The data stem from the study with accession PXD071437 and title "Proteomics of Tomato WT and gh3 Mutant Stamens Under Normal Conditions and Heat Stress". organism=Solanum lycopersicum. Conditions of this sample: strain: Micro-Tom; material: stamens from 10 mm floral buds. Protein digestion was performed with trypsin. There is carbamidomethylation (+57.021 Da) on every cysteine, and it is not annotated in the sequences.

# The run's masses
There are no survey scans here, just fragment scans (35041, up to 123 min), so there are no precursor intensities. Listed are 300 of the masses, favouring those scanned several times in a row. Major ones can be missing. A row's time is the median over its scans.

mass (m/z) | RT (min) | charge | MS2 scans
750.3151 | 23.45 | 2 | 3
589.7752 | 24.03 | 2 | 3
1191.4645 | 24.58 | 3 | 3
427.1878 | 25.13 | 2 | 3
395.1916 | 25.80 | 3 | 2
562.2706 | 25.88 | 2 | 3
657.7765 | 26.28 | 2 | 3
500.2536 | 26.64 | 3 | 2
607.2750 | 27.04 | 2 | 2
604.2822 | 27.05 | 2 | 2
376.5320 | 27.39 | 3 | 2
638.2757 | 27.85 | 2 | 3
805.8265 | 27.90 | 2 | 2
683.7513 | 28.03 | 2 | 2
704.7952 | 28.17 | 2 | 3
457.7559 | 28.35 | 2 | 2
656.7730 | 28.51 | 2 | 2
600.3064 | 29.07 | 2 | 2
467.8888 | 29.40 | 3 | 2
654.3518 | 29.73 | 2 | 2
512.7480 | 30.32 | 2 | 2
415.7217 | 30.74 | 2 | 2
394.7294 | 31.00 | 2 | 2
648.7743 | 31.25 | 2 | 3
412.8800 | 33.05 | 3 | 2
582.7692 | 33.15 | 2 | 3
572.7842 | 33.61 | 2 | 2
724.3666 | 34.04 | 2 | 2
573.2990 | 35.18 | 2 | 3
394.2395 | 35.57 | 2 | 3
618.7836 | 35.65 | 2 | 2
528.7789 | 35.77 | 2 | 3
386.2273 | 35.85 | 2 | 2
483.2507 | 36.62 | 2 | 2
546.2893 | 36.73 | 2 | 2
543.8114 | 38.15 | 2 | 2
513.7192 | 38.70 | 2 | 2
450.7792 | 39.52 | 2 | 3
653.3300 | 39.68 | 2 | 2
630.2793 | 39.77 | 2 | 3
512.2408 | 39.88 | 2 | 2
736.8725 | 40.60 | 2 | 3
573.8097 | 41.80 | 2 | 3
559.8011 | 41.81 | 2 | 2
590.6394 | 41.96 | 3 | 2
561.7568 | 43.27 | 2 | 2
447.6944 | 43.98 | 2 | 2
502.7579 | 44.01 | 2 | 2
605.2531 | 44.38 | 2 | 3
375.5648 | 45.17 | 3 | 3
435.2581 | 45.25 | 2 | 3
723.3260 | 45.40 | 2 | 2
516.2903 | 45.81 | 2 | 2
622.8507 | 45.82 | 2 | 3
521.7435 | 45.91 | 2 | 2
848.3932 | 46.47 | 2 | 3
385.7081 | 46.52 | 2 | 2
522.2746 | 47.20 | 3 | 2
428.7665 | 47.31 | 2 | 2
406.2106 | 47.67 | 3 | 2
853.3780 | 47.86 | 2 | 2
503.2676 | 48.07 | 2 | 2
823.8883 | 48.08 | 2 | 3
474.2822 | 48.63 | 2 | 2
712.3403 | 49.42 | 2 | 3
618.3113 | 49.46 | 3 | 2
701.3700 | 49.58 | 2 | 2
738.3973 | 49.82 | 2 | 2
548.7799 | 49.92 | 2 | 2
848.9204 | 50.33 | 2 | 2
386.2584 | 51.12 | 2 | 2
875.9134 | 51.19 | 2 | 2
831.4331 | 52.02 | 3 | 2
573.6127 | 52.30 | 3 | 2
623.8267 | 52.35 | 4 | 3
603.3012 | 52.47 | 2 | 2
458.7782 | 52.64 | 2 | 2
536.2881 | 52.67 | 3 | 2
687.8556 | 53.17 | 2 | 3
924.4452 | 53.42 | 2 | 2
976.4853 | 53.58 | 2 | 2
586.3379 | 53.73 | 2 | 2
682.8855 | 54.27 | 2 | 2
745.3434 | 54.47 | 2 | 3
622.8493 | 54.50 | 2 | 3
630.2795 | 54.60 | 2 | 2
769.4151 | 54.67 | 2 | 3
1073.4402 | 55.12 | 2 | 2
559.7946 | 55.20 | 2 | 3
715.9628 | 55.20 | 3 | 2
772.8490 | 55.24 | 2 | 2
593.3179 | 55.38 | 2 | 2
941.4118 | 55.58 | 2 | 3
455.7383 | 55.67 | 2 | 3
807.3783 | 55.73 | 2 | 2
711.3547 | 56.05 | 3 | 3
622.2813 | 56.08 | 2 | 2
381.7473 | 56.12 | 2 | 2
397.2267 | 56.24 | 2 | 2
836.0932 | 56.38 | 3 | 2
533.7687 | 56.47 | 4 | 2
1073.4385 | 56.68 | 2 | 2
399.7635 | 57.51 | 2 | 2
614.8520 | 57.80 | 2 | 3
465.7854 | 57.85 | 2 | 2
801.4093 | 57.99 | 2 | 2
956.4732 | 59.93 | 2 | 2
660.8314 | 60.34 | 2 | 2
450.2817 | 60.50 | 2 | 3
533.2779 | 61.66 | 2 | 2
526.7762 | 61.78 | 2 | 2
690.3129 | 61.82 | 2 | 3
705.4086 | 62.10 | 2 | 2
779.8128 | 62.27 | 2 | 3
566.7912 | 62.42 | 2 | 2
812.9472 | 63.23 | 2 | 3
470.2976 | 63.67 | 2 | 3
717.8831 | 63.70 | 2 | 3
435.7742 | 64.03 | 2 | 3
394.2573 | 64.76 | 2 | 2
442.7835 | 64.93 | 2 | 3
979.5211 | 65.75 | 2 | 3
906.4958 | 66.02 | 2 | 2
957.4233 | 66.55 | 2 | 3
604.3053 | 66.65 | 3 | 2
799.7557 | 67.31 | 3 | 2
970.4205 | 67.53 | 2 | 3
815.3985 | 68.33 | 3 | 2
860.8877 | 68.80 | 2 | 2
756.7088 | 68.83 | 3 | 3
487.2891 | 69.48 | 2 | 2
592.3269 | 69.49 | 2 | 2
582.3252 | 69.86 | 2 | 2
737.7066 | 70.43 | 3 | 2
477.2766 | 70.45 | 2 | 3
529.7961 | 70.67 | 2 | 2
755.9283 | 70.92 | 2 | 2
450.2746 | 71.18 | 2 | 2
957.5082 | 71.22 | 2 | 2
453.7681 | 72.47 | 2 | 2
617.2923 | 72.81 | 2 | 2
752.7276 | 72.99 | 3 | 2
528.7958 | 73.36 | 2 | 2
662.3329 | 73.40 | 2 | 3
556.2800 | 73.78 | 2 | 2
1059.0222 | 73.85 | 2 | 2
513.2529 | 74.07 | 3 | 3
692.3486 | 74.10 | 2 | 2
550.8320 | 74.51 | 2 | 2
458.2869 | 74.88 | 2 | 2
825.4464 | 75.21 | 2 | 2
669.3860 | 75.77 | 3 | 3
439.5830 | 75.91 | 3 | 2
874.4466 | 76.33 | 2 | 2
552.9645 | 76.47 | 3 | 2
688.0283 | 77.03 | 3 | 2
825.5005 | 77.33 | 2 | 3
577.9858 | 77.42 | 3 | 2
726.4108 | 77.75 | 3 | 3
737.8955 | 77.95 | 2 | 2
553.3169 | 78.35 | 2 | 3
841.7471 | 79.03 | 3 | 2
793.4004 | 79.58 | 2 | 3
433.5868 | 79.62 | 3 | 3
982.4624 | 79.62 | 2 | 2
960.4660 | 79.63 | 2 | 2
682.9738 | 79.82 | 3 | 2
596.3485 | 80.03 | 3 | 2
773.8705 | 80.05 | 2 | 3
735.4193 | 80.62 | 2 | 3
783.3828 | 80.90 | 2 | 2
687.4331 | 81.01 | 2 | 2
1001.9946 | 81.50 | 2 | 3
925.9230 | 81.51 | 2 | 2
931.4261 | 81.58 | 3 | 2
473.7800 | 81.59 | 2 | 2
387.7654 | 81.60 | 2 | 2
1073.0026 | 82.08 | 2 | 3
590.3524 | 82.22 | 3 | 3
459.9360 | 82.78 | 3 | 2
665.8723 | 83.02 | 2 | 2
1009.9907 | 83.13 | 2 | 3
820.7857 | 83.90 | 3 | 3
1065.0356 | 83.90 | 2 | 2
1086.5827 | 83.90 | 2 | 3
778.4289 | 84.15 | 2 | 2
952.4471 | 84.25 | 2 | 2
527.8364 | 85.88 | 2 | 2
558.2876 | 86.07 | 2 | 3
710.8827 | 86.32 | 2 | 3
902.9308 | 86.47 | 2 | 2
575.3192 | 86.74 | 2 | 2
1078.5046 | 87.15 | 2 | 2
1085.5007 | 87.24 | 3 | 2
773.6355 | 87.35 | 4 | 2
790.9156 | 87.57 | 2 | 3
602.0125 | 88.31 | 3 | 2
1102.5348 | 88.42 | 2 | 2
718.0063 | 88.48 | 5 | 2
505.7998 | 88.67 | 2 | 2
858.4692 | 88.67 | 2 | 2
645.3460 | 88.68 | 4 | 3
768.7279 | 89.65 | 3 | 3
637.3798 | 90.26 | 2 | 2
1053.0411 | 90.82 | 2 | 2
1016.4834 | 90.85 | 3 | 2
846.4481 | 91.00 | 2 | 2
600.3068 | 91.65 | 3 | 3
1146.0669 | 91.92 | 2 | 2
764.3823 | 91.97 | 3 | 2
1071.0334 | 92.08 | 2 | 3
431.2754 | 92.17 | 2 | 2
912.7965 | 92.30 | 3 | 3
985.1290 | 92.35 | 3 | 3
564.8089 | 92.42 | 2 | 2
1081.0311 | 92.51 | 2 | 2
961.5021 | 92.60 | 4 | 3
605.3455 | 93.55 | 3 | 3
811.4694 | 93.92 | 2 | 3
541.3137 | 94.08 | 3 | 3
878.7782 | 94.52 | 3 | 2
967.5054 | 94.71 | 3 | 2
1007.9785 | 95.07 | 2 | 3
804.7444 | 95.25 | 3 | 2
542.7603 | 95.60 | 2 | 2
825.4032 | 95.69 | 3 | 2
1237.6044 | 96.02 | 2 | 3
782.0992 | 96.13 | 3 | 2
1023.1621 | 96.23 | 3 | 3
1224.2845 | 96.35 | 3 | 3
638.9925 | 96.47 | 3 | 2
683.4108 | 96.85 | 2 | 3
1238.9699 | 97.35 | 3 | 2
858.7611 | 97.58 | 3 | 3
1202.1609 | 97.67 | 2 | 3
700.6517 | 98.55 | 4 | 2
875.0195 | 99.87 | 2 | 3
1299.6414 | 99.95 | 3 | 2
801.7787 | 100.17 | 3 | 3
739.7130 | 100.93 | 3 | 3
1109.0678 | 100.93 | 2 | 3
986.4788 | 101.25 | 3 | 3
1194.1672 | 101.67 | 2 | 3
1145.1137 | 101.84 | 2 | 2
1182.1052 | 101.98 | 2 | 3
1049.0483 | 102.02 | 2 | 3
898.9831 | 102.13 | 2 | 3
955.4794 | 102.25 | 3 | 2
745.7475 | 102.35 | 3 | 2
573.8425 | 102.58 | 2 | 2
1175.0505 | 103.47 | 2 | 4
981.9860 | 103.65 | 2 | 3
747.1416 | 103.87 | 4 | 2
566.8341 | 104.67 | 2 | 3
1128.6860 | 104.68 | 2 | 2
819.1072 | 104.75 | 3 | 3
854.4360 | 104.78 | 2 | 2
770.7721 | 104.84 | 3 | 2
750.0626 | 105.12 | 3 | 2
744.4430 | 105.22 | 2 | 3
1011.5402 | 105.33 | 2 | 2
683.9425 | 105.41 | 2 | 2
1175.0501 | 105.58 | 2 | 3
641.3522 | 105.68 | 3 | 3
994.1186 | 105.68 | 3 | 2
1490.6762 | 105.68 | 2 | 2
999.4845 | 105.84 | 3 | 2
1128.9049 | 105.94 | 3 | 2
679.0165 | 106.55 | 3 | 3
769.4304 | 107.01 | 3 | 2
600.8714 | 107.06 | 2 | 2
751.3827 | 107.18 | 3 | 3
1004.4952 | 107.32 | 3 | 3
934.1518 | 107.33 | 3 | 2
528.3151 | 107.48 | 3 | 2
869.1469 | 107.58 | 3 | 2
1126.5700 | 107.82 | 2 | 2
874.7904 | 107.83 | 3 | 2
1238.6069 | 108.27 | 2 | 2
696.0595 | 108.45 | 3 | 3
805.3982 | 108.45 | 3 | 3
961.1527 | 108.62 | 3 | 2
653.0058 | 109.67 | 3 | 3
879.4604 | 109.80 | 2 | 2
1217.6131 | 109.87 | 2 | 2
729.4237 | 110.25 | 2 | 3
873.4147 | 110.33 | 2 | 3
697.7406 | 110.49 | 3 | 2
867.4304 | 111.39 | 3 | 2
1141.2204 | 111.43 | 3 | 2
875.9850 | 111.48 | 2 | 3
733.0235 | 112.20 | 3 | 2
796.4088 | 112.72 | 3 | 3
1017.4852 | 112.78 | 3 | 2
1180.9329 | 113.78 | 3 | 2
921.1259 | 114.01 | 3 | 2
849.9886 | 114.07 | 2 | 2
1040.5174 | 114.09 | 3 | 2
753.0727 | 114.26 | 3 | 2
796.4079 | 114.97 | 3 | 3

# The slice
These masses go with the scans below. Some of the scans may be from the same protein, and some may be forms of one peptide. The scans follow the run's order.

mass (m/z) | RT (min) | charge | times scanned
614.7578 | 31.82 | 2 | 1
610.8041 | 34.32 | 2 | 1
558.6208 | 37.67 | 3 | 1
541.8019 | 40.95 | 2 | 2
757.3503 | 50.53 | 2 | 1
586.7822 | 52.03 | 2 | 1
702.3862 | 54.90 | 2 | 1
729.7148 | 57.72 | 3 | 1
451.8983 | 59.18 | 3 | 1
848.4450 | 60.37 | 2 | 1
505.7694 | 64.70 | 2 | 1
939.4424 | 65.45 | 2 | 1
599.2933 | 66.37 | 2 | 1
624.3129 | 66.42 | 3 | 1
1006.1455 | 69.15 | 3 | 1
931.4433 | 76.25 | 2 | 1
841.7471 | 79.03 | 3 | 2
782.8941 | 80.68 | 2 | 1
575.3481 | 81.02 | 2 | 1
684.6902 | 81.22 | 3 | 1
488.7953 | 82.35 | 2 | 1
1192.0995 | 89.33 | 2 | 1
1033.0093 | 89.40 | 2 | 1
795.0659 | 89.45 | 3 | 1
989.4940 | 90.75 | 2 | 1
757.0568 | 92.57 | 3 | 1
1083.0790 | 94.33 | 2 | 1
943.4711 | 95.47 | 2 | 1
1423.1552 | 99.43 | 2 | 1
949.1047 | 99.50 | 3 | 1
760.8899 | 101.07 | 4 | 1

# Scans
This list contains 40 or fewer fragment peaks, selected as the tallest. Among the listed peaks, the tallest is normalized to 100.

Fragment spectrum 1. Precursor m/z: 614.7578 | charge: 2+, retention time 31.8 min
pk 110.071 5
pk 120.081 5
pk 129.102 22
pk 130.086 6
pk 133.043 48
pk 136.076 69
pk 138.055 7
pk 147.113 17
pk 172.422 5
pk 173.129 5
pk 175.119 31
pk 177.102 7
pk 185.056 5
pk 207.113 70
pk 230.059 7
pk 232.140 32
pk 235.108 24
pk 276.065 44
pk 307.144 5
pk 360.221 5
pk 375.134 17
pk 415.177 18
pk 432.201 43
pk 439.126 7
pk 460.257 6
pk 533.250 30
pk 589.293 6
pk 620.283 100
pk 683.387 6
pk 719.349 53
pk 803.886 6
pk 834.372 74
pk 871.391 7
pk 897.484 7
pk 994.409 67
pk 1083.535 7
Best candidate: AYCDVSTPCR
ID confidence: high
Other candidates: none in contention
Annotation:
133.043: immonium C(cam)
136.076: immonium Y
175.119: y1+
207.113: a2+
235.108: b2+
276.065: internal CD
375.134: internal CDV
415.177: y3-NH3+
432.201: y3+
439.126: internal YCD
533.250: y4+
620.283: y5+
719.349: y6+
834.372: y7+
994.409: y8+

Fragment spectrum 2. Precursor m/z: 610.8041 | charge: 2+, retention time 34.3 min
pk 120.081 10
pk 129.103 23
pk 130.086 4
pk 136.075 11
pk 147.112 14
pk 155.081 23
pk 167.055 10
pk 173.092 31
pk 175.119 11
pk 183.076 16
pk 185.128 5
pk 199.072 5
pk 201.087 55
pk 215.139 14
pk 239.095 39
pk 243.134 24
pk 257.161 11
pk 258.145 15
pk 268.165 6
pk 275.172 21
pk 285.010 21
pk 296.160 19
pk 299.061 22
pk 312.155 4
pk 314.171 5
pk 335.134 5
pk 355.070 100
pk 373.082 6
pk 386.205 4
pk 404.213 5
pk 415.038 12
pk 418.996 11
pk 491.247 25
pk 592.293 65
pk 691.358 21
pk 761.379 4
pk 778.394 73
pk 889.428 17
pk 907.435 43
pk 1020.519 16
Best candidate: EALESVTSEQK
ID confidence: high
Other candidates: none in contention
Annotation:
129.103: y1-H2O+
130.086: y1-NH3+
147.112: y1+
173.092: a2+
183.076: b2-H2O+
185.128: internal AL
201.087: b2+
215.139: internal LE-CO
243.134: internal LE
257.161: y2-H2O+
258.145: y2-NH3+
275.172: y2+
296.160: b3-H2O+
314.171: b3+
386.205: y3-H2O+
404.213: y3+
491.247: y4+
592.293: y5+
691.358: y6+
778.394: y7+
889.428: y8-H2O+
907.435: y8+
1020.519: y9+

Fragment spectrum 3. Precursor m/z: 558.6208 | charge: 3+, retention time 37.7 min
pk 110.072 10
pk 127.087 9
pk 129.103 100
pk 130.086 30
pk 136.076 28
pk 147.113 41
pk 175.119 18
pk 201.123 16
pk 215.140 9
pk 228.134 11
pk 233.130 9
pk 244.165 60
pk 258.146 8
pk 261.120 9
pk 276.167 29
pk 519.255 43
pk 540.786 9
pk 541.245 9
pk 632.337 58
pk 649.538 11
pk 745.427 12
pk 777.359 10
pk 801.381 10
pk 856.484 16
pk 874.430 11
Best candidate: VKDGASQDQILNETR
ID confidence: fairly high
Other candidates: none in contention
Annotation:
175.119: y1+
276.167: y2+
519.255: y4+
632.337: y5+
745.427: y6+
801.381: b8+

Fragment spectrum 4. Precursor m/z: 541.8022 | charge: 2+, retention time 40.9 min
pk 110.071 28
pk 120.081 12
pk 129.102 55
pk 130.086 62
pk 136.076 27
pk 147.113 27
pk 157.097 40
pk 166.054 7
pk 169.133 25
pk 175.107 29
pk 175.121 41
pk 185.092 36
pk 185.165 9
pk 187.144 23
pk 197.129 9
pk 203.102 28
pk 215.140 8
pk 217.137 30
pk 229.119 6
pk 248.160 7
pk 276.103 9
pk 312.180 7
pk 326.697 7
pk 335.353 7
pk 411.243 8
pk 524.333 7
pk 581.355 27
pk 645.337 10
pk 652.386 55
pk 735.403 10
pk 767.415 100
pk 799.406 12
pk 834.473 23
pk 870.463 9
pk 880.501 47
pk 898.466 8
Best candidate: TTIDAGLVHR
ID confidence: high
Other candidates: none in contention
Annotation:
110.071: immonium H
175.107: a2+
175.121: y1+
185.092: b2-H2O+
187.144: internal TI-CO
197.129: internal TI-H2O
203.102: b2+
215.140: internal TI
229.119: internal ID
312.180: y2+
326.697: y6++
411.243: y3+
524.333: y4+
581.355: y5+
652.386: y6+
767.415: y7+
880.501: y8+

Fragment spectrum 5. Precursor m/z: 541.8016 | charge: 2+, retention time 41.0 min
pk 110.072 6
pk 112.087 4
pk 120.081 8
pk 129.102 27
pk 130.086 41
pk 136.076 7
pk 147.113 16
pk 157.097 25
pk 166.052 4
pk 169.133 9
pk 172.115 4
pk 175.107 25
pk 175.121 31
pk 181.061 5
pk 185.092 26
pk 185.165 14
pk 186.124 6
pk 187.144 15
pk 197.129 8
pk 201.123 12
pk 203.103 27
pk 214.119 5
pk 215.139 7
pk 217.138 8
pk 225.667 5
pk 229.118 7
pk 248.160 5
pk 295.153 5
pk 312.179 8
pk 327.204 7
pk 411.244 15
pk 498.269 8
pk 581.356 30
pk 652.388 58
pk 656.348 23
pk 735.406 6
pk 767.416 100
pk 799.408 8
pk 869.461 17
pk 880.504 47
The same precursor as scan 4 and at about the same time. Shared peaks include that scan's b2+, y1+, y2+, y3+, y5+, y6+, y7+ and y8+.
Best candidate: TTIDAGLVHR
ID confidence: high
Other candidates: none in contention
Annotation:
110.072: immonium H
112.087: immonium R-NH3
175.107: a2+
175.121: y1+
185.092: b2-H2O+
187.144: internal TI-CO
197.129: internal TI-H2O
201.123: internal ID-CO
203.103: b2+
215.139: internal TI
229.118: internal ID
295.153: y2-NH3+
312.179: y2+
411.244: y3+
581.356: y5+
652.388: y6+
767.416: y7+
880.504: y8+

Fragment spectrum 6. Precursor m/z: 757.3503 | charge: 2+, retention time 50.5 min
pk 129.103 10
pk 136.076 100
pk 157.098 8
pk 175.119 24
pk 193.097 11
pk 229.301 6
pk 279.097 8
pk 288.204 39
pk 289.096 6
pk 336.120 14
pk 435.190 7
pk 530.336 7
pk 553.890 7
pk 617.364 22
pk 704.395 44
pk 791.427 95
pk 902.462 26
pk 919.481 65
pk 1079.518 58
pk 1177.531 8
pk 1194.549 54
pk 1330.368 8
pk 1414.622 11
Best candidate: VGYDCQSSSLEIR
ID confidence: high
Other candidates: none in contention
Annotation:
129.103: a2+
136.076: immonium Y
157.098: b2+
175.119: y1+
279.097: internal YD
288.204: y2+
289.096: internal CQ
336.120: internal GYD
435.190: b4+
530.336: y4+
617.364: y5+
704.395: y6+
791.427: y7+
902.462: y8-NH3+
919.481: y8+
1079.518: y9+
1177.531: y10-NH3+
1194.549: y10+
1414.622: y12+

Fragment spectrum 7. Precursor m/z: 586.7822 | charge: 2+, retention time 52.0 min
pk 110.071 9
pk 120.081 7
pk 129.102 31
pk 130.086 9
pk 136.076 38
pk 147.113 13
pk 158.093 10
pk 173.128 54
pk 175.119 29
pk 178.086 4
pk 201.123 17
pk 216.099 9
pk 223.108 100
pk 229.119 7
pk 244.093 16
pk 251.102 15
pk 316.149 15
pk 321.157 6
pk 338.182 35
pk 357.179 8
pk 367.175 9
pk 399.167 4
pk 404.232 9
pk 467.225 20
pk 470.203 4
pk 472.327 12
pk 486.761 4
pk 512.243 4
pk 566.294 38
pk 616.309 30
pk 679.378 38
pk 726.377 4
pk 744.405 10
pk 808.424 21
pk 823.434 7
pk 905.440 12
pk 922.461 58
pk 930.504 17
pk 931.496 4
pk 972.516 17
Best candidate: SYNELVEYR
ID confidence: high
Other candidates: none in contention
Annotation:
136.076: immonium Y
158.093: y1-NH3+
175.119: y1+
216.099: internal NE-CO
223.108: a2+
229.119: internal VE
244.093: internal NE
251.102: b2+
321.157: y2-NH3+
338.182: y2+
357.179: internal NEL
467.225: y3+
566.294: y4+
679.378: y5+
808.424: y6+
905.440: y7-NH3+
922.461: y7+
Probable co-eluting peptide: TVDLKPDWAK, 2+, precursor 586.82. Ions: y1+ 147.113, b2+ 201.123, b3+ 316.149, y3+ 404.232, y5+ 616.309, y6+ 744.405, y8+ 972.516

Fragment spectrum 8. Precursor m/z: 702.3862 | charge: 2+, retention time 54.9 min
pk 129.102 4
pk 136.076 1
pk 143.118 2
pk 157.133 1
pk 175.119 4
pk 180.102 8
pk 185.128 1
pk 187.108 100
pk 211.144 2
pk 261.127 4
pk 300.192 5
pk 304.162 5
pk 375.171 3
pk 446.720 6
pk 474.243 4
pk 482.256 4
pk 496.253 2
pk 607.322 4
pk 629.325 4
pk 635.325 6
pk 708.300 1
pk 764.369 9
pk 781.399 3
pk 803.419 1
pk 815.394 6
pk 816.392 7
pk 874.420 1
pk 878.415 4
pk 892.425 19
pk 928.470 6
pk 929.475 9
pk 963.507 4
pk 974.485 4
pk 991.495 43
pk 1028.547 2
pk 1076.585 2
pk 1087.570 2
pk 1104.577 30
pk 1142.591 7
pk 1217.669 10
Best candidate: IANAQHEQVILPA
ID confidence: high
Other candidates: none in contention
Annotation:
157.133: a2+
185.128: b2+
187.108: y2+
211.144: internal LP
300.192: y3+
446.720: b8++
496.253: b9++
635.325: b6+
764.369: b7+
874.420: b8-H2O+
892.425: b8+
963.507: a9+
991.495: b9+
1076.585: a10+
1104.577: b10+
1217.669: b11+

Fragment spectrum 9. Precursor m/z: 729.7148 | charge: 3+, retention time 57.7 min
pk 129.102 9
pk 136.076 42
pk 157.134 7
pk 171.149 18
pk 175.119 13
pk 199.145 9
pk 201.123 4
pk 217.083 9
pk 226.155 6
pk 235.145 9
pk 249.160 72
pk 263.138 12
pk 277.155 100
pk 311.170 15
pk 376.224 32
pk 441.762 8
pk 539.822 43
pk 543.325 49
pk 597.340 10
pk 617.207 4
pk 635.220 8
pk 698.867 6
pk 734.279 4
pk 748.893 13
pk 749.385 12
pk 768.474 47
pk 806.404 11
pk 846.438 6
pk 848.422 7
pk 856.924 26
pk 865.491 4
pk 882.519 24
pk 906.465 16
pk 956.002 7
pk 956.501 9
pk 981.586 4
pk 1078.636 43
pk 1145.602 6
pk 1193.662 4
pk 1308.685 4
Best candidate: IYVVTDTSDDPVNPKPGTLR
ID confidence: high
Other candidates: none in contention
Annotation:
136.076: immonium Y
171.149: internal VV-CO
175.119: y1+
199.145: internal VV
201.123: internal VT
217.083: internal TD
226.155: internal PK
235.145: internal YV-CO
249.160: a2+
263.138: internal YV
277.155: b2+
311.170: internal PVN
376.224: b3+
441.762: y8++
539.822: y10++
543.325: y5+
597.340: y11++
748.893: y14++
768.474: y7+
806.404: y15++
848.422: y16-NH3++
856.924: y16++
865.491: y8-NH3+
882.519: y8+
906.465: y17++
956.002: y18++
956.501: y18++ 13C
981.586: y9+
1078.636: y10+
1193.662: y11+
1308.685: y12+

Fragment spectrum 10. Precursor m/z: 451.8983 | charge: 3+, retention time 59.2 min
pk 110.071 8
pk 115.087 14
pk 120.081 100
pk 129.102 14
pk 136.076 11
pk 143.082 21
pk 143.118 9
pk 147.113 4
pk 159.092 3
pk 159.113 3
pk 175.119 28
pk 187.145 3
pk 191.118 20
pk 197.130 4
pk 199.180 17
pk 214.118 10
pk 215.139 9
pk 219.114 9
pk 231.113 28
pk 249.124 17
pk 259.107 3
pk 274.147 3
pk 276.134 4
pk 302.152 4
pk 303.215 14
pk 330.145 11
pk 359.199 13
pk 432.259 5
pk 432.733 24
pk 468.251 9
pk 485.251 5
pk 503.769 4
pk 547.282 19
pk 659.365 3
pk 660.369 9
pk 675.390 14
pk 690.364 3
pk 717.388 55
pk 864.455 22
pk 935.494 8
Best candidate: EFAAAFGIDEKR
ID confidence: high
Other candidates: none in contention
Annotation:
115.087: internal AA-CO
120.081: immonium F
143.082: internal AA
175.119: y1+
191.118: internal FA-CO
214.118: internal AAA
219.114: internal FA
249.124: a2+
259.107: b2-H2O+
274.147: y4++
276.134: internal AFG
303.215: y2+
330.145: b3-H2O+
359.199: y6++
432.259: y3+
432.733: y7++
468.251: y8++
503.769: y9++
547.282: y4+
660.369: y5+
717.388: y6+
864.455: y7+
935.494: y8+

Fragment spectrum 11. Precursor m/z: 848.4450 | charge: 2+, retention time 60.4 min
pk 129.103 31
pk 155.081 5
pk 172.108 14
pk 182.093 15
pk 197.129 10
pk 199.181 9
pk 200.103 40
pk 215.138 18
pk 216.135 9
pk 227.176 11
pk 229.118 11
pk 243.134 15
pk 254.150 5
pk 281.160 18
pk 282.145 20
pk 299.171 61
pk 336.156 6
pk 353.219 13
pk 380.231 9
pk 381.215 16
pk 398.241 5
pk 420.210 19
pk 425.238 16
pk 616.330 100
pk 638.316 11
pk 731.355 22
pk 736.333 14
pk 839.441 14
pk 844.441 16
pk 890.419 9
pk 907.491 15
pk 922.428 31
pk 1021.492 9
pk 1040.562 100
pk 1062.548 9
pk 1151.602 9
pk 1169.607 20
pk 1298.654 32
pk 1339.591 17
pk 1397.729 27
Best candidate: QAVVEEPVIDPVSGEK
ID confidence: high
Other candidates: none in contention
Annotation:
129.103: y1-H2O+
172.108: a2+
182.093: b2-H2O+
197.129: internal PV
200.103: b2+
229.118: internal VE
281.160: b3-H2O+
282.145: b3-NH3+
299.171: b3+
380.231: b4-H2O+
381.215: b4-NH3+
398.241: b4+
420.210: y4+
425.238: internal PVID
616.330: y6+
638.316: b6-H2O+
731.355: y7+
839.441: parent-H2O++
844.441: y8+
1040.562: y10+
1062.548: b10-H2O+
1151.602: y11-H2O+
1169.607: y11+
1298.654: y12+
1397.729: y13+

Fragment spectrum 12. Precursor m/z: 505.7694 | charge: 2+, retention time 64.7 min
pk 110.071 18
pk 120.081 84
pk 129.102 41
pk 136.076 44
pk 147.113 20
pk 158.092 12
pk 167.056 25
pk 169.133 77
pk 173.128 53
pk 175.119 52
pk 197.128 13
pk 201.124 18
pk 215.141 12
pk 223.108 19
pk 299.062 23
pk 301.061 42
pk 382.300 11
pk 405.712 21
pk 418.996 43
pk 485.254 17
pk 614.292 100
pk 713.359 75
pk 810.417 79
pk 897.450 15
Best candidate: ISPVEYFR
ID confidence: high
Other candidates: none in contention
Annotation:
120.081: immonium F
136.076: immonium Y
158.092: y1-NH3+
169.133: internal PV-CO
173.128: a2+
175.119: y1+
197.128: internal PV
201.124: b2+
405.712: y6++
485.254: y3+
614.292: y4+
713.359: y5+
810.417: y6+
897.450: y7+

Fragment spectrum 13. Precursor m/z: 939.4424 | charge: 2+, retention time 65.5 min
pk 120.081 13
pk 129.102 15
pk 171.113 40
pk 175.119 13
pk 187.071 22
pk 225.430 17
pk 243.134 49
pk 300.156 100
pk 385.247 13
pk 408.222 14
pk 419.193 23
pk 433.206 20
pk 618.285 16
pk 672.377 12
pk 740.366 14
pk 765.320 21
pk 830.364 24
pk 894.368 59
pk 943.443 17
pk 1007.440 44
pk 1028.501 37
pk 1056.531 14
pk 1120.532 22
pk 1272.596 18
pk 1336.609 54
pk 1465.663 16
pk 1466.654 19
Best candidate: LGELESELIEM(+15.99)NANGDK
ID confidence: high
Other candidates: none in contention
Annotation:
129.102: y1-H2O+
171.113: b2+
187.071: internal GE
243.134: internal EL
300.156: b3+
433.206: y4+
618.285: y6+
765.320: y7+
830.364: y8-CH4SO+
894.368: y8+
1007.440: y9+
1056.531: y10-CH4SO+
1120.532: y10+
1336.609: y12+
1465.663: y13+
1466.654: y13+ 13C

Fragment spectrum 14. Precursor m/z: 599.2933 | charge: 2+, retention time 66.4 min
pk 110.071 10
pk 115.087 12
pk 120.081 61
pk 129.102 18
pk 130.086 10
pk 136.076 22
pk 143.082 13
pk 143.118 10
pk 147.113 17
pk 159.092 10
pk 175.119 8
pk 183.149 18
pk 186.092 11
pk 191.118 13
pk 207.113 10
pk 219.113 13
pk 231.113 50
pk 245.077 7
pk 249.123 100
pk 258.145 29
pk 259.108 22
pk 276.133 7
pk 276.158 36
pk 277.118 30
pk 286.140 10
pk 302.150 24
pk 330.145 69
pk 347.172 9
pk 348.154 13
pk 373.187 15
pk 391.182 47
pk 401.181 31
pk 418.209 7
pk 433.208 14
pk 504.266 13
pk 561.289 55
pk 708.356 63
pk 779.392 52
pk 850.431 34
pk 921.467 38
Compared with scan 10, the neutral mass is about 156.10 Da lighter. Moved by the same mass: that scan's y2+ to 147.113 (y1+ here), y3+ to 276.158 (y2+ here), y4+ to 391.182 (y3+ here), y5+ to 504.266 (y4+ here), y6+ to 561.289 (y5+ here).
Best candidate: EFAAAFGIDEK
ID confidence: high
Other candidates: none in contention
Annotation:
115.087: internal AA-CO
120.081: immonium F
129.102: y1-H2O+
130.086: y1-NH3+
143.082: internal AA
147.113: y1+
191.118: internal FA-CO
219.113: internal FA
245.077: internal DE
249.123: a2+
258.145: y2-H2O+
259.108: b2-H2O+
276.133: internal AFG
276.158: y2+
277.118: b2+
286.140: internal GID
330.145: b3-H2O+
347.172: internal AAFG
348.154: b3+
391.182: y3+
401.181: b4-H2O+
433.208: internal FGID
504.266: y4+
561.289: y5+
708.356: y6+
779.392: y7+
850.431: y8+
921.467: y9+

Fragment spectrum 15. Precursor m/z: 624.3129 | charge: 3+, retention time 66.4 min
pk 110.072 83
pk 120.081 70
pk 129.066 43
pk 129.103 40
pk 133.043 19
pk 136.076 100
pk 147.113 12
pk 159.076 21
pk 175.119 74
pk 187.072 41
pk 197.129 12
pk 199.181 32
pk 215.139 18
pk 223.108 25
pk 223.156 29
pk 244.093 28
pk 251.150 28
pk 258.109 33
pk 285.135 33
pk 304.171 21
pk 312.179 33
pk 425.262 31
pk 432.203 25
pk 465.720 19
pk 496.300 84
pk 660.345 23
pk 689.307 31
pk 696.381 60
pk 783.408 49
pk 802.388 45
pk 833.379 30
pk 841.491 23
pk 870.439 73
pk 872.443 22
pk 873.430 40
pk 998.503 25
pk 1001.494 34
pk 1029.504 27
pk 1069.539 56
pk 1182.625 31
Best candidate: AGEFFHIAQSSAEALHR
ID confidence: high
Other candidates: none in contention
Annotation:
110.072: immonium H
120.081: immonium F
129.066: b2+
159.076: internal SA
175.119: y1+
187.072: internal GE
223.156: internal HI-CO
251.150: internal HI
258.109: b3+
285.135: internal FH
304.171: y5-H2O++
312.179: y2+
425.262: y3+
432.203: internal FFH
496.300: y4+
660.345: y12++
689.307: b6+
696.381: y6+
783.408: y7+
802.388: b7+
870.439: y8+
873.430: b8+
998.503: y9+
1001.494: b9+
1069.539: y10+
1182.625: y11+

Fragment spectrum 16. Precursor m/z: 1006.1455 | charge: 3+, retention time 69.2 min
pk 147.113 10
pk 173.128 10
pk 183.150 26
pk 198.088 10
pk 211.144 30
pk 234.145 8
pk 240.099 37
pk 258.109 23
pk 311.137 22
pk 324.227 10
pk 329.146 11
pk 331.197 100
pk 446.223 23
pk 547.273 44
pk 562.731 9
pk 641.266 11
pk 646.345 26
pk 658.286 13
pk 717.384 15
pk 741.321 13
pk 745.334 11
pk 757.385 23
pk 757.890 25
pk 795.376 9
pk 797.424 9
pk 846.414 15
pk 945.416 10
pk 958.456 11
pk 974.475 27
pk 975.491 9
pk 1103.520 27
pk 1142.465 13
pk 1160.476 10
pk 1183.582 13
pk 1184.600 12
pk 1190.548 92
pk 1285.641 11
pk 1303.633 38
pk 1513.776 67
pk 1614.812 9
Best candidate: EQASNQTGEQSLETPLLSEQEAVTDPSK
ID confidence: high
Other candidates: none in contention
Annotation:
147.113: y1+
183.150: internal PL-CO
211.144: internal PL
234.145: y2+
240.099: b2-H2O+
258.109: b2+
311.137: b3-H2O+
324.227: internal PLL
329.146: b3+
331.197: y3+
446.223: y4+
547.273: y5+
646.345: y6+
658.286: b6+
717.384: y7+
741.321: b7-H2O+
757.385: y14++
757.890: y14++ 13C
846.414: y8+
974.475: y9+
1103.520: y10+
1142.465: b11-H2O+
1160.476: b11+
1190.548: y11+
1285.641: y12-H2O+
1303.633: y12+
1513.776: y14+
1614.812: y15+

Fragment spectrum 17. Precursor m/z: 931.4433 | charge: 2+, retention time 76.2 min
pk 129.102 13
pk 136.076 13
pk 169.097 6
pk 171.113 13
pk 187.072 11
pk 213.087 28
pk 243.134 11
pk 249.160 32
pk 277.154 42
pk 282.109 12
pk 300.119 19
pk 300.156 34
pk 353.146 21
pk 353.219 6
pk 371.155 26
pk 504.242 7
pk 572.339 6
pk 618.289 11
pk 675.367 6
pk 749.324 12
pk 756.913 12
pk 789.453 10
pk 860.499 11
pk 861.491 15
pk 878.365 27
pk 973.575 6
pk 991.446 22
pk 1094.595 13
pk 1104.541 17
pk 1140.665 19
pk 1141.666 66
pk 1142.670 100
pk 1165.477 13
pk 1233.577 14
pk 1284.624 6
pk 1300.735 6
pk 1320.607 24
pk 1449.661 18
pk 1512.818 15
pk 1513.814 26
Relative to scan 13, the neutral mass is about 16.00 Da lighter. Recurring here: scan 13's b2+, b3+ and y6+. Shifted by that mass: that scan's y7+ to 749.324, y8+ to 878.365, y9+ to 991.446, y10+ to 1104.541, y12+ to 1320.607.
Best candidate: LGELESELIEMNANGDK
ID confidence: high
Other candidates: none in contention
Annotation:
129.102: y1-H2O+
171.113: b2+
300.156: b3+
504.242: y5+
618.289: y6+
749.324: y7+
878.365: y8+
991.446: y9+
1104.541: y10+
1233.577: y11+
1320.607: y12+
1449.661: y13+

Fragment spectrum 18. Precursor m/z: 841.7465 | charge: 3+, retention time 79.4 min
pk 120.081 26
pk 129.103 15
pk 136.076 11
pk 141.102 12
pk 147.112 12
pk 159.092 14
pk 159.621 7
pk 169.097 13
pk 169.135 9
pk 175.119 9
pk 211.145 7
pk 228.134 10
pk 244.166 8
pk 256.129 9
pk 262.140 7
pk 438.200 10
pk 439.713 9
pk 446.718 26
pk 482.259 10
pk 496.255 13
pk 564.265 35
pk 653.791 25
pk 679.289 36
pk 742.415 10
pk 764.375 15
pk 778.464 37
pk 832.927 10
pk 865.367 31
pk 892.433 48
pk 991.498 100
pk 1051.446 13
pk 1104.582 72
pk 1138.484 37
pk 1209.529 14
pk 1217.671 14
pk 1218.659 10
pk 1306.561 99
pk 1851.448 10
Against scan 8, this peptide measures about 1119.46 Da heavier. Recurring here: that scan's b7+, b8+, b8++, b9+, b9++, b10+ and b11+. Shifted by that mass: that scan's y2+ to 1306.561 (y11+ here).
Best candidate: IANAQHEQVILPASWWDSSQDK
ID confidence: high
Other candidates: none in contention
Annotation:
129.103: y1-H2O+
141.102: internal PA-CO
147.112: y1+
159.092: immonium W
169.097: internal PA
211.145: internal LP
228.134: internal QV
256.129: internal PAS
262.140: y2+
438.200: b8-NH3++
446.718: b8++
496.255: b9++
564.265: y5+
653.791: y11++
679.289: y6+
764.375: b7+
865.367: y7+
892.433: b8+
991.498: b9+
1051.446: y8+
1104.582: b10+
1138.484: y9+
1209.529: y10+
1217.671: b11+
1306.561: y11+

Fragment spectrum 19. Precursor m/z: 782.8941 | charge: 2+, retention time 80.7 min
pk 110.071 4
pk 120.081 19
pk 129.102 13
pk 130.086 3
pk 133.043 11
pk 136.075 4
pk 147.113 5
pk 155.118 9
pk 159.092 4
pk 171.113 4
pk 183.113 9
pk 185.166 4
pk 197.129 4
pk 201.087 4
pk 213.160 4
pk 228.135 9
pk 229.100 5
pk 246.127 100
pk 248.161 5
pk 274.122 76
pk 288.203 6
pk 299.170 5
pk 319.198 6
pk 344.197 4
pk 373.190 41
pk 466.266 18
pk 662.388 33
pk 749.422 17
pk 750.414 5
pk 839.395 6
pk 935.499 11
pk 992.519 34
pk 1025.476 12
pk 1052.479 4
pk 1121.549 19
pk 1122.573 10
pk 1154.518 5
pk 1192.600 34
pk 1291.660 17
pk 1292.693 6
Best candidate: CLVAEGWSPVFATK
ID confidence: high
Other candidates: none in contention
Annotation:
120.081: immonium F
129.102: y1-H2O+
130.086: y1-NH3+
133.043: a1+
147.113: y1+
159.092: immonium W
171.113: internal VA
185.166: internal LV-CO
197.129: internal PV
201.087: internal AE
213.160: internal LV
246.127: a2+
248.161: y2+
274.122: b2+
319.198: y3+
344.197: internal PVF
373.190: b3+
466.266: y4+
662.388: y6+
749.422: y7+
935.499: y8+
992.519: y9+
1192.600: y11+
1291.660: y12+
Probable co-eluting peptide: NLALEWGTDYDIR, 2+, precursor 783.38. Ions: b2+ 228.135, y2+ 288.203, b3+ 299.170, y7+ 839.395, y8+ 1025.476, y9+ 1154.518

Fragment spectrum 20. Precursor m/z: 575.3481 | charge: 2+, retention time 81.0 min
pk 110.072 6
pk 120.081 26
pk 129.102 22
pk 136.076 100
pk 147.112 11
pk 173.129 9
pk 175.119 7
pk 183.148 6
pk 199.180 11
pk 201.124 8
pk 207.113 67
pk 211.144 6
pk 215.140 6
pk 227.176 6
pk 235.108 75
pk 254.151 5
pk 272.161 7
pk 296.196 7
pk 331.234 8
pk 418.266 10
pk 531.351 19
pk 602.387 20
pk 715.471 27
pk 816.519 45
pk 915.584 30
Best candidate: YAVTLALSALK
ID confidence: high
Other candidates: none in contention
Annotation:
129.102: y1-H2O+
136.076: immonium Y
147.112: y1+
173.129: internal VT-CO
201.124: internal VT
207.113: a2+
215.140: internal TL
235.108: b2+
254.151: internal AVT-H2O
272.161: internal AVT
331.234: y3+
418.266: y4+
531.351: y5+
602.387: y6+
715.471: y7+
816.519: y8+
915.584: y9+

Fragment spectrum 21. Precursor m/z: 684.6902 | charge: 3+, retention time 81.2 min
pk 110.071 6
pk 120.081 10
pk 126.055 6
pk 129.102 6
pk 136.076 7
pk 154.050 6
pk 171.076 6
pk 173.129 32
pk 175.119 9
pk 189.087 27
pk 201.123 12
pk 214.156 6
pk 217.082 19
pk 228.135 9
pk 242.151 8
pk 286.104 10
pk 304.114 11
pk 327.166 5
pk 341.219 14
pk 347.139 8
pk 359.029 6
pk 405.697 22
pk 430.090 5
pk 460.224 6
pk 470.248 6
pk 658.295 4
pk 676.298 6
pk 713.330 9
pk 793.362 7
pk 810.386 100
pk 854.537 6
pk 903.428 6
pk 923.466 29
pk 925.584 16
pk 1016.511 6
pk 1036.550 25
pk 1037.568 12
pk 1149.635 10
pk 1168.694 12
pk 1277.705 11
Best candidate: SESMQLVQIIIPNESAHR
ID confidence: high
Other candidates: none in contention
Annotation:
110.071: immonium H
175.119: y1+
189.087: a2+
214.156: internal QL-CO
217.082: b2+
228.135: internal VQ
242.151: internal QL
286.104: b3-H2O+
304.114: b3+
341.219: internal QLV
347.139: internal SMQ
405.697: y7++
460.224: internal SMQL
470.248: y4+
658.295: b6-H2O+
676.298: b6+
713.330: y6+
793.362: y7-NH3+
810.386: y7+
903.428: b8+
923.466: y8+
1016.511: b9+
1036.550: y9+
1149.635: y10+
1277.705: y11+

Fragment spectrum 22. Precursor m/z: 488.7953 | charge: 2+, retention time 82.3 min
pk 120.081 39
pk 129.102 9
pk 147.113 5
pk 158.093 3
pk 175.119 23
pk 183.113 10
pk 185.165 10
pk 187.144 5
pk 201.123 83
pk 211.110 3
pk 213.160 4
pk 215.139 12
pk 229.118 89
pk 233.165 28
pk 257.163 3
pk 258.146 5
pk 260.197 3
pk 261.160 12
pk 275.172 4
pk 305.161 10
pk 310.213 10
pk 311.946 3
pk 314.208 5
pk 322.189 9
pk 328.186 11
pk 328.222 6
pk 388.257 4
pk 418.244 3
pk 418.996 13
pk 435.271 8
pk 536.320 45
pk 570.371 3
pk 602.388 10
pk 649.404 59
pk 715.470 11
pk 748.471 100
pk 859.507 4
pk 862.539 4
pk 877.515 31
Best candidate: VEVLTLFR
ID confidence: high
Other candidates: none in contention
Annotation:
120.081: immonium F
158.093: y1-NH3+
175.119: y1+
185.165: internal VL-CO
187.144: internal LT-CO
201.123: a2+
211.110: b2-H2O+
213.160: internal VL
215.139: internal LT
229.118: b2+
305.161: y2-NH3+
310.213: internal LTL-H2O
314.208: internal VLT
322.189: y2+
328.186: b3+
328.222: internal LTL
418.244: y3-NH3+
435.271: y3+
536.320: y4+
649.404: y5+
748.471: y6+
859.507: y7-H2O+
877.515: y7+
Probable co-eluting peptide: IFLTLLQK, 2+, precursor 488.32. Ions: y1+ 147.113, b2+ 261.160, y2+ 275.172, y3+ 388.257, y5+ 602.388, y6+ 715.470, y7+ 862.539

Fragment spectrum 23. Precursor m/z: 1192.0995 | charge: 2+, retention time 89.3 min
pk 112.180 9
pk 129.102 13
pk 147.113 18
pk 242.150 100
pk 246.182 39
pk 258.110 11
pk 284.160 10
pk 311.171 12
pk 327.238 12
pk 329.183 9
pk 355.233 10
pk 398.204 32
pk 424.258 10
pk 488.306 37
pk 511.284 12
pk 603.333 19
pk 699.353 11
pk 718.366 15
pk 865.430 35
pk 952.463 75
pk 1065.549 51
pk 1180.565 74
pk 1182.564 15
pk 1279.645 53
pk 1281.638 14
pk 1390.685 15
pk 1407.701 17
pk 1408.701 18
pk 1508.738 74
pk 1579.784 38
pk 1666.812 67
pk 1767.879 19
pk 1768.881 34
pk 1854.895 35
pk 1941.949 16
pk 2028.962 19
Best candidate: AGLLSSSTSATQVDLSFDDLEVK
ID confidence: high
Other candidates: none in contention
Annotation:
129.102: y1-H2O+
147.113: y1+
242.150: b3+
246.182: y2+
311.171: internal TQV-H2O
327.238: a4+
329.183: internal TQV
355.233: b4+
424.258: b5-H2O+
488.306: y4+
511.284: b6-H2O+
603.333: y5+
718.366: y6+
865.430: y7+
952.463: y8+
1065.549: y9+
1180.565: y10+
1279.645: y11+
1390.685: y12-NH3+
1407.701: y12+
1408.701: y12+ 13C
1508.738: y13+
1579.784: y14+
1666.812: y15+
1767.879: y16+
1768.881: y16+ 13C
1854.895: y17+
1941.949: y18+
2028.962: y19+

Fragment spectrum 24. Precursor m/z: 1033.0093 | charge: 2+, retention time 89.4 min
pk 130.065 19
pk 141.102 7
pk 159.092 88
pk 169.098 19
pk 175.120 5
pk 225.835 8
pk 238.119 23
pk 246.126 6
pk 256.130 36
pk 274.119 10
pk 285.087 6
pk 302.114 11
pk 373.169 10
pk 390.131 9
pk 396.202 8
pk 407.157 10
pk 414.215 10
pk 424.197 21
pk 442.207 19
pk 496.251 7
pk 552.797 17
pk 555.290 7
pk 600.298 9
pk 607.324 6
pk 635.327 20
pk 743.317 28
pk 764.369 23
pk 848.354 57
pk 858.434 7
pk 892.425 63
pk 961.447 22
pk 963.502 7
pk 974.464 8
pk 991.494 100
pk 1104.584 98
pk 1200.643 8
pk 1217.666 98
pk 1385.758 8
Compared with scan 18, the neutral mass is about 458.21 Da lighter. Shared peaks include scan 18's b7+, b8+, b9+, b9++, b10+ and b11+. Shifted by that mass: that scan's y7+ to 407.157 (y3+ here), y11+ to 848.354 (y7+ here).
Best candidate: IANAQHEQVILPASWWDS
ID confidence: fairly high
Other candidates: none in contention
Annotation:
141.102: internal PA-CO
159.092: immonium W
169.098: internal PA
238.119: internal PAS-H2O
246.126: internal SW-CO
256.130: internal PAS
274.119: internal SW
302.114: internal WD
373.169: internal WW
407.157: y3+
442.207: internal PASW
496.251: b9++
552.797: b10++
635.327: b6+
743.317: internal PASWWD
764.369: b7+
848.354: y7+
892.425: b8+
961.447: y8+
963.502: a9+
974.464: b9-NH3+
991.494: b9+
1104.584: b10+
1200.643: b11-NH3+
1217.666: b11+
1385.758: b13+

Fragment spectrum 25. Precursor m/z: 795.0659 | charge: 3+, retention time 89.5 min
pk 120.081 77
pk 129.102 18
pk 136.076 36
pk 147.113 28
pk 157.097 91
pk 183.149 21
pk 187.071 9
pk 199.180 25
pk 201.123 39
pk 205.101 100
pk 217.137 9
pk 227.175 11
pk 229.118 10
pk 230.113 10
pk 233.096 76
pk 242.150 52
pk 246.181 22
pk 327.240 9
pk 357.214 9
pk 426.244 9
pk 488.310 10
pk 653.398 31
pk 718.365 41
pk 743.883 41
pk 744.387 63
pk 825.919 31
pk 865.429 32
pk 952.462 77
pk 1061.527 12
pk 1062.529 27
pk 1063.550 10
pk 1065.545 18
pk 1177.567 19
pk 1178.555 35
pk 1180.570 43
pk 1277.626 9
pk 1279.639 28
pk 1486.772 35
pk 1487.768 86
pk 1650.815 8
The same neutral mass as scan 23, at another charge and at about the same time. The peaks in common include scan 23's y2+, y4+, y6+, y7+, y8+, y9+, y10+ and y11+.
Best candidate: AGLLSSSTSATQVDLSFDDLEVK
ID confidence: fairly high
Other candidates: none in contention
Annotation:
120.081: immonium F
129.102: y1-H2O+
147.113: y1+
242.150: b3+
246.181: y2+
357.214: y3-H2O+
488.310: y4+
718.365: y6+
865.429: y7+
952.462: y8+
1062.529: y20-H2O++
1065.545: y9+
1180.570: y10+
1279.639: y11+

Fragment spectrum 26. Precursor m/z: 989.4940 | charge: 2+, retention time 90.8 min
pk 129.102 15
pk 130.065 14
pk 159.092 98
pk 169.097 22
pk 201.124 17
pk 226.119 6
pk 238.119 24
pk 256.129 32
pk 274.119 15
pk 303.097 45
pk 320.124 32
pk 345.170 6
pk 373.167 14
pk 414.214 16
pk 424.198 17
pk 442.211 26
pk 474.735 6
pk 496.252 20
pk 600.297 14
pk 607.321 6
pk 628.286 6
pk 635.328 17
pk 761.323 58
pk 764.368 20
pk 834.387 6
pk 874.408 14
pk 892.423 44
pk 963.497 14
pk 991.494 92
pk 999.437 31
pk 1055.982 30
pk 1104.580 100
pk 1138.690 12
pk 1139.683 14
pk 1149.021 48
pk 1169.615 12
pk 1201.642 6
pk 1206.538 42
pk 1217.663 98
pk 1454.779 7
Relative to scan 24, this peptide measures about 87.03 Da lighter. Shared peaks include that scan's b6+, b7+, b8+, b9+, b9++, b10+ and b11+. Moved by the same mass: that scan's y3+ to 320.124 (y2+ here), y7+ to 761.323 (y6+ here), y8+ to 874.408 (y7+ here).
Best candidate: IANAQHEQVILPASWWD
ID confidence: fairly high
Other candidates: none in contention
Annotation:
159.092: immonium W
169.097: internal PA
238.119: internal PAS-H2O
256.129: internal PAS
274.119: internal SW
320.124: y2+
345.170: internal WW-CO
373.167: internal WW
442.211: internal PASW
496.252: b9++
628.286: internal PASWW
635.328: b6+
761.323: y6+
764.368: b7+
874.408: y7+
892.423: b8+
963.497: a9+
991.494: b9+
1104.580: b10+
1217.663: b11+
1454.779: b14-H2O+

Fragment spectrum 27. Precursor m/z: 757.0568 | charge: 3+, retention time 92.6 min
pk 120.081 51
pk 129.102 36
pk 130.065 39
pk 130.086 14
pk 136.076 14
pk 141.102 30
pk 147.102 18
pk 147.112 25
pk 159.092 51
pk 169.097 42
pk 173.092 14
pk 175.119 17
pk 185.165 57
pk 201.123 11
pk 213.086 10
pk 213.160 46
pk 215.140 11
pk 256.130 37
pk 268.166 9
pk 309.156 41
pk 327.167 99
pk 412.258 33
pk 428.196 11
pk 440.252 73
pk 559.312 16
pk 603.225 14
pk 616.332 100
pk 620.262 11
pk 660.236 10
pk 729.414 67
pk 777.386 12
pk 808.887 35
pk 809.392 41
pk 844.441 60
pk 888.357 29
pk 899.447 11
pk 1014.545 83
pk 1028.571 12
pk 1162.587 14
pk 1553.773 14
Best candidate: no peptide assigned

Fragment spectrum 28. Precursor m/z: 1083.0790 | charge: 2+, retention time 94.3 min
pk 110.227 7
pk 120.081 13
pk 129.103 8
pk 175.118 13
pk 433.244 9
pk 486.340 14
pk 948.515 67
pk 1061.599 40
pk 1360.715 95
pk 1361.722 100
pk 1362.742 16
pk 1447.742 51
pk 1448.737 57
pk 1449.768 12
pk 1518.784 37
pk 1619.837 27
Best candidate: LLTAFTASPSDIPYSDVVLR
ID confidence: fairly high
Other candidates: none in contention
Annotation:
120.081: immonium F
175.118: y1+
433.244: internal LTAF
486.340: y4+
948.515: y8+
1061.599: y9+
1360.715: y12+
1361.722: y12+ 13C
1447.742: y13+
1448.737: y13+ 13C
1518.784: y14+
1619.837: y15+

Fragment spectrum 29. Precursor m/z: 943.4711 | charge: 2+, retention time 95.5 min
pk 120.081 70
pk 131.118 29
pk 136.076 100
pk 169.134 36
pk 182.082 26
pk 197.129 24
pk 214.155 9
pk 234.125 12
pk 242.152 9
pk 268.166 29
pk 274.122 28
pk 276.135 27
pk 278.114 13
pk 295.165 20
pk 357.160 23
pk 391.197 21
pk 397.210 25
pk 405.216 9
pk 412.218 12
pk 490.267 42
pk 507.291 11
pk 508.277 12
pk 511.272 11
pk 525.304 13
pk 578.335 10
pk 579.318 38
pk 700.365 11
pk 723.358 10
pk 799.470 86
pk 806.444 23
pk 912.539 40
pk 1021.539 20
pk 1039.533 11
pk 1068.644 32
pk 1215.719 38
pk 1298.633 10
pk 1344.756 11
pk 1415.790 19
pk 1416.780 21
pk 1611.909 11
Best candidate: no confident match
Several fragments fit a peptide of similar m/z: ICPVAEFGVLPSNLLQK, 2+, precursor 943.02. Ions: b2+ 274.122, y7+ 799.470, y10+ 1068.644, y12+ 1344.756, y13+ 1415.790, y15+ 1611.909

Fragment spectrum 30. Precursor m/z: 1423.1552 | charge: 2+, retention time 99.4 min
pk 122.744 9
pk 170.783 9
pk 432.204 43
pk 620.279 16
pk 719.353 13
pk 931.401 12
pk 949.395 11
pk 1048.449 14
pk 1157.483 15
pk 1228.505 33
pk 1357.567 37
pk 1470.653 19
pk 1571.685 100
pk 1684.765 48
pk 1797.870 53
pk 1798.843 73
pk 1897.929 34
Relative to scan 1, the neutral mass is about 1616.79 Da heavier. The peaks in common include that scan's y3+, y5+ and y6+.
Best candidate: YAEDLDNQVLITLEAYCDVSTPCR
ID confidence: fairly high
Other candidates: none in contention
Annotation:
432.204: y3+
620.279: y5+
719.353: y6+
949.395: b8+
1048.449: b9+
1157.483: y9+
1228.505: y10+
1357.567: y11+
1470.653: y12+
1571.685: y13+
1684.765: y14+
1797.870: y15+

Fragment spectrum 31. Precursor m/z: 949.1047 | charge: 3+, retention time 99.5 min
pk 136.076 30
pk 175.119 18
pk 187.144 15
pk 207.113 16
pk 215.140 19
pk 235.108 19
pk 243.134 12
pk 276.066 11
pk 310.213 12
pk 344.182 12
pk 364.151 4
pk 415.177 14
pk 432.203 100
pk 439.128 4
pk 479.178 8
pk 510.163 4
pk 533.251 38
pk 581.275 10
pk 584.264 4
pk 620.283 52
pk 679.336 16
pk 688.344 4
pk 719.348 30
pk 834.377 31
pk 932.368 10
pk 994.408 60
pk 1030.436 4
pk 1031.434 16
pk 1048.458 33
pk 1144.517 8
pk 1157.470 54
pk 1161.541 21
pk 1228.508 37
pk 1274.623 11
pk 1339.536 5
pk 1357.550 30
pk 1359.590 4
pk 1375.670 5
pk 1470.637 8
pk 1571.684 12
The same neutral mass as scan 30, in a different charge state and at about the same time. Recurring here: that scan's y3+, y5+, y6+, y9+, y10+, y11+, y12+ and y13+.
Best candidate: YAEDLDNQVLITLEAYCDVSTPCR
ID confidence: high
Other candidates: none in contention
Annotation:
136.076: immonium Y
175.119: y1+
187.144: internal IT-CO
207.113: a2+
215.140: internal IT
235.108: b2+
243.134: internal LE
276.066: internal CD
344.182: internal TLE
364.151: b3+
415.177: y3-NH3+
432.203: y3+
439.128: internal YCD
479.178: b4+
510.163: internal AYCD
533.251: y4+
620.283: y5+
719.348: y6+
834.377: y7+
932.368: b8-NH3+
994.408: y8+
1031.434: b9-NH3+
1048.458: b9+
1144.517: b10-NH3+
1157.470: y9+
1161.541: b10+
1228.508: y10+
1274.623: b11+
1339.536: y11-H2O+
1357.550: y11+
1375.670: b12+
1470.637: y12+
1571.684: y13+

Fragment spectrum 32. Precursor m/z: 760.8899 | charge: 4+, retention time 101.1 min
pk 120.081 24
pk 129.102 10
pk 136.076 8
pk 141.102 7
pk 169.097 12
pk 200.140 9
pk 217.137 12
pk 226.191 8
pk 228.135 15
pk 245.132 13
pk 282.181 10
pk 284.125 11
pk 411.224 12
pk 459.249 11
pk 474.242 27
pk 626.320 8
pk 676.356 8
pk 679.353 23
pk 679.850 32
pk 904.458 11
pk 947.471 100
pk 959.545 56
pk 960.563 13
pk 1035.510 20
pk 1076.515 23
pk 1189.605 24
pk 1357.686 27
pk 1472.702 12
Best candidate: EEDVKTENIGLLNLDPALEPYLDHFR
ID confidence: low
Other candidates: none in contention
Annotation:
120.081: immonium F
136.076: immonium Y
141.102: internal PA-CO
169.097: internal PA
200.140: internal NI-CO
228.135: internal NI
282.181: internal PAL
284.125: internal DPA
411.224: internal PALE
459.249: y3+
474.242: y7++
679.353: y11++
679.850: y11++ 13C
947.471: y7+
1076.515: y8+
1189.605: y9+
1357.686: y11+
1472.702: y12+

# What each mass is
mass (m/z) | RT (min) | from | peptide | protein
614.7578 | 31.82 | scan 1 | AYCDVSTPCR | Hop-interacting protein THI101 (G8Z274)
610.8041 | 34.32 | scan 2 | EALESVTSEQK | GOLD domain-containing protein (A0A3Q7I6Q4)
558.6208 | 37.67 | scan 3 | VKDGASQDQILNETR | Protein TPLATE (A0A3Q7IZC5)
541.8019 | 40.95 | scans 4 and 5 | TTIDAGLVHR | V-type proton ATPase subunit a (A0A3Q7FE06)
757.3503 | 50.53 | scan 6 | VGYDCQSSSLEIR | pyridoxal kinase (A0A3Q7FCA0)
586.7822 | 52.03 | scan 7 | SYNELVEYR | V-type proton ATPase subunit a (A0A3Q7FE06)
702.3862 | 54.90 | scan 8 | IANAQHEQVILPA | Cupin type-1 domain-containing protein (A0A3Q7H0U9)
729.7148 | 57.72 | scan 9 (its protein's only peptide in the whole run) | IYVVTDTSDDPVNPKPGTLR | Pectate lyase (A0A3Q7GFD0) (rests on one peptide)
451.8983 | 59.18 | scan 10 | EFAAAFGIDEKR | Cupin type-1 domain-containing protein (A0A3Q7H0U9)
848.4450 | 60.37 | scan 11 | QAVVEEPVIDPVSGEK | V-type proton ATPase subunit a (A0A3Q7FE06)
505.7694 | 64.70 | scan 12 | ISPVEYFR | Protein TPLATE (A0A3Q7IZC5)
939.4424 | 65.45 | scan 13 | LGELESELIEM(+15.99)NANGDK | V-type proton ATPase subunit a (A0A3Q7FE06)
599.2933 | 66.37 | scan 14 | EFAAAFGIDEK | Cupin type-1 domain-containing protein (A0A3Q7H0U9)
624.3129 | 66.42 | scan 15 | AGEFFHIAQSSAEALHR | V-type proton ATPase subunit a (A0A3Q7FE06)
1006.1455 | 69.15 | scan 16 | EQASNQTGEQSLETPLLSEQEAVTDPSK | V-type proton ATPase subunit a (A0A3Q7FE06)
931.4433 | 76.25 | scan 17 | LGELESELIEMNANGDK | V-type proton ATPase subunit a (A0A3Q7FE06)
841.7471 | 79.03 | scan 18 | IANAQHEQVILPASWWDSSQDK | Cupin type-1 domain-containing protein (A0A3Q7H0U9)
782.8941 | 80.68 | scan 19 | CLVAEGWSPVFATK | V-type proton ATPase subunit a (A0A3Q7FE06)
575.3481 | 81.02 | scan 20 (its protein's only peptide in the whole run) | YAVTLALSALK | Carboxypeptidase (A0A3Q7JNZ7) (rests on one peptide)
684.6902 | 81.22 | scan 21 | SESMQLVQIIIPNESAHR | V-type proton ATPase subunit a (A0A3Q7FE06)
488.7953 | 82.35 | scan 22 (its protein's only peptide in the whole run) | VEVLTLFR | Complex 1 LYR protein domain-containing protein (A0A3Q7FS24) (rests on one peptide)
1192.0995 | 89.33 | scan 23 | AGLLSSSTSATQVDLSFDDLEVK | V-type proton ATPase subunit a (A0A3Q7FE06)
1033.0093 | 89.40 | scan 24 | IANAQHEQVILPASWWDS | Cupin type-1 domain-containing protein (A0A3Q7H0U9)
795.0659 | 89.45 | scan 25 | AGLLSSSTSATQVDLSFDDLEVK | V-type proton ATPase subunit a (A0A3Q7FE06)
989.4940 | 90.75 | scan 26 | IANAQHEQVILPASWWD | Cupin type-1 domain-containing protein (A0A3Q7H0U9)
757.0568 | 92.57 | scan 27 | no label | -
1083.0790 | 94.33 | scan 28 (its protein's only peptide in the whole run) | LLTAFTASPSDIPYSDVVLR | alpha-1,2-Mannosidase (A0A3Q7F1Z6) (rests on one peptide)
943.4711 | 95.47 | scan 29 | no label | -
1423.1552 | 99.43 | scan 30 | YAEDLDNQVLITLEAYCDVSTPCR | Hop-interacting protein THI101 (G8Z274)
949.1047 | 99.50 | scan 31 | YAEDLDNQVLITLEAYCDVSTPCR | Hop-interacting protein THI101 (G8Z274)
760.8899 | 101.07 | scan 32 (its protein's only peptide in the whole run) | EEDVKTENIGLLNLDPALEPYLDHFR (uncertain) | 1,4-alpha-glucan branching enzyme (A0A3Q7GBV7), if the peptide is right (rests on one peptide)

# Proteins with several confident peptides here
- Scans 1, 30 and 31: 2 peptides of Hop-interacting protein THI101 (G8Z274). These scans cover residues 147-170 of its 251 residues.
- Scans 3 and 12: 2 peptides of Protein TPLATE (LOC101264178, A0A3Q7IZC5). These scans cover residues 547-561 and 918-925 of its 1161 residues.
- Scans 4, 5, 7, 11, 13, 15, 16, 17, 19, 21, 23 and 25: 9 peptides of V-type proton ATPase subunit a (LOC101265176, A0A3Q7FE06). These scans cover residues 18-35, 86-125, 129-137, 143-187, 222-237, 293-302 and 341-354 of its 820 residues.
- Scans 8, 10, 14, 18, 24 and 26: 6 peptides of Cupin type-1 domain-containing protein (LOC101257482, A0A3Q7H0U9). These scans cover residues 417-428 and 432-453 of its 481 residues.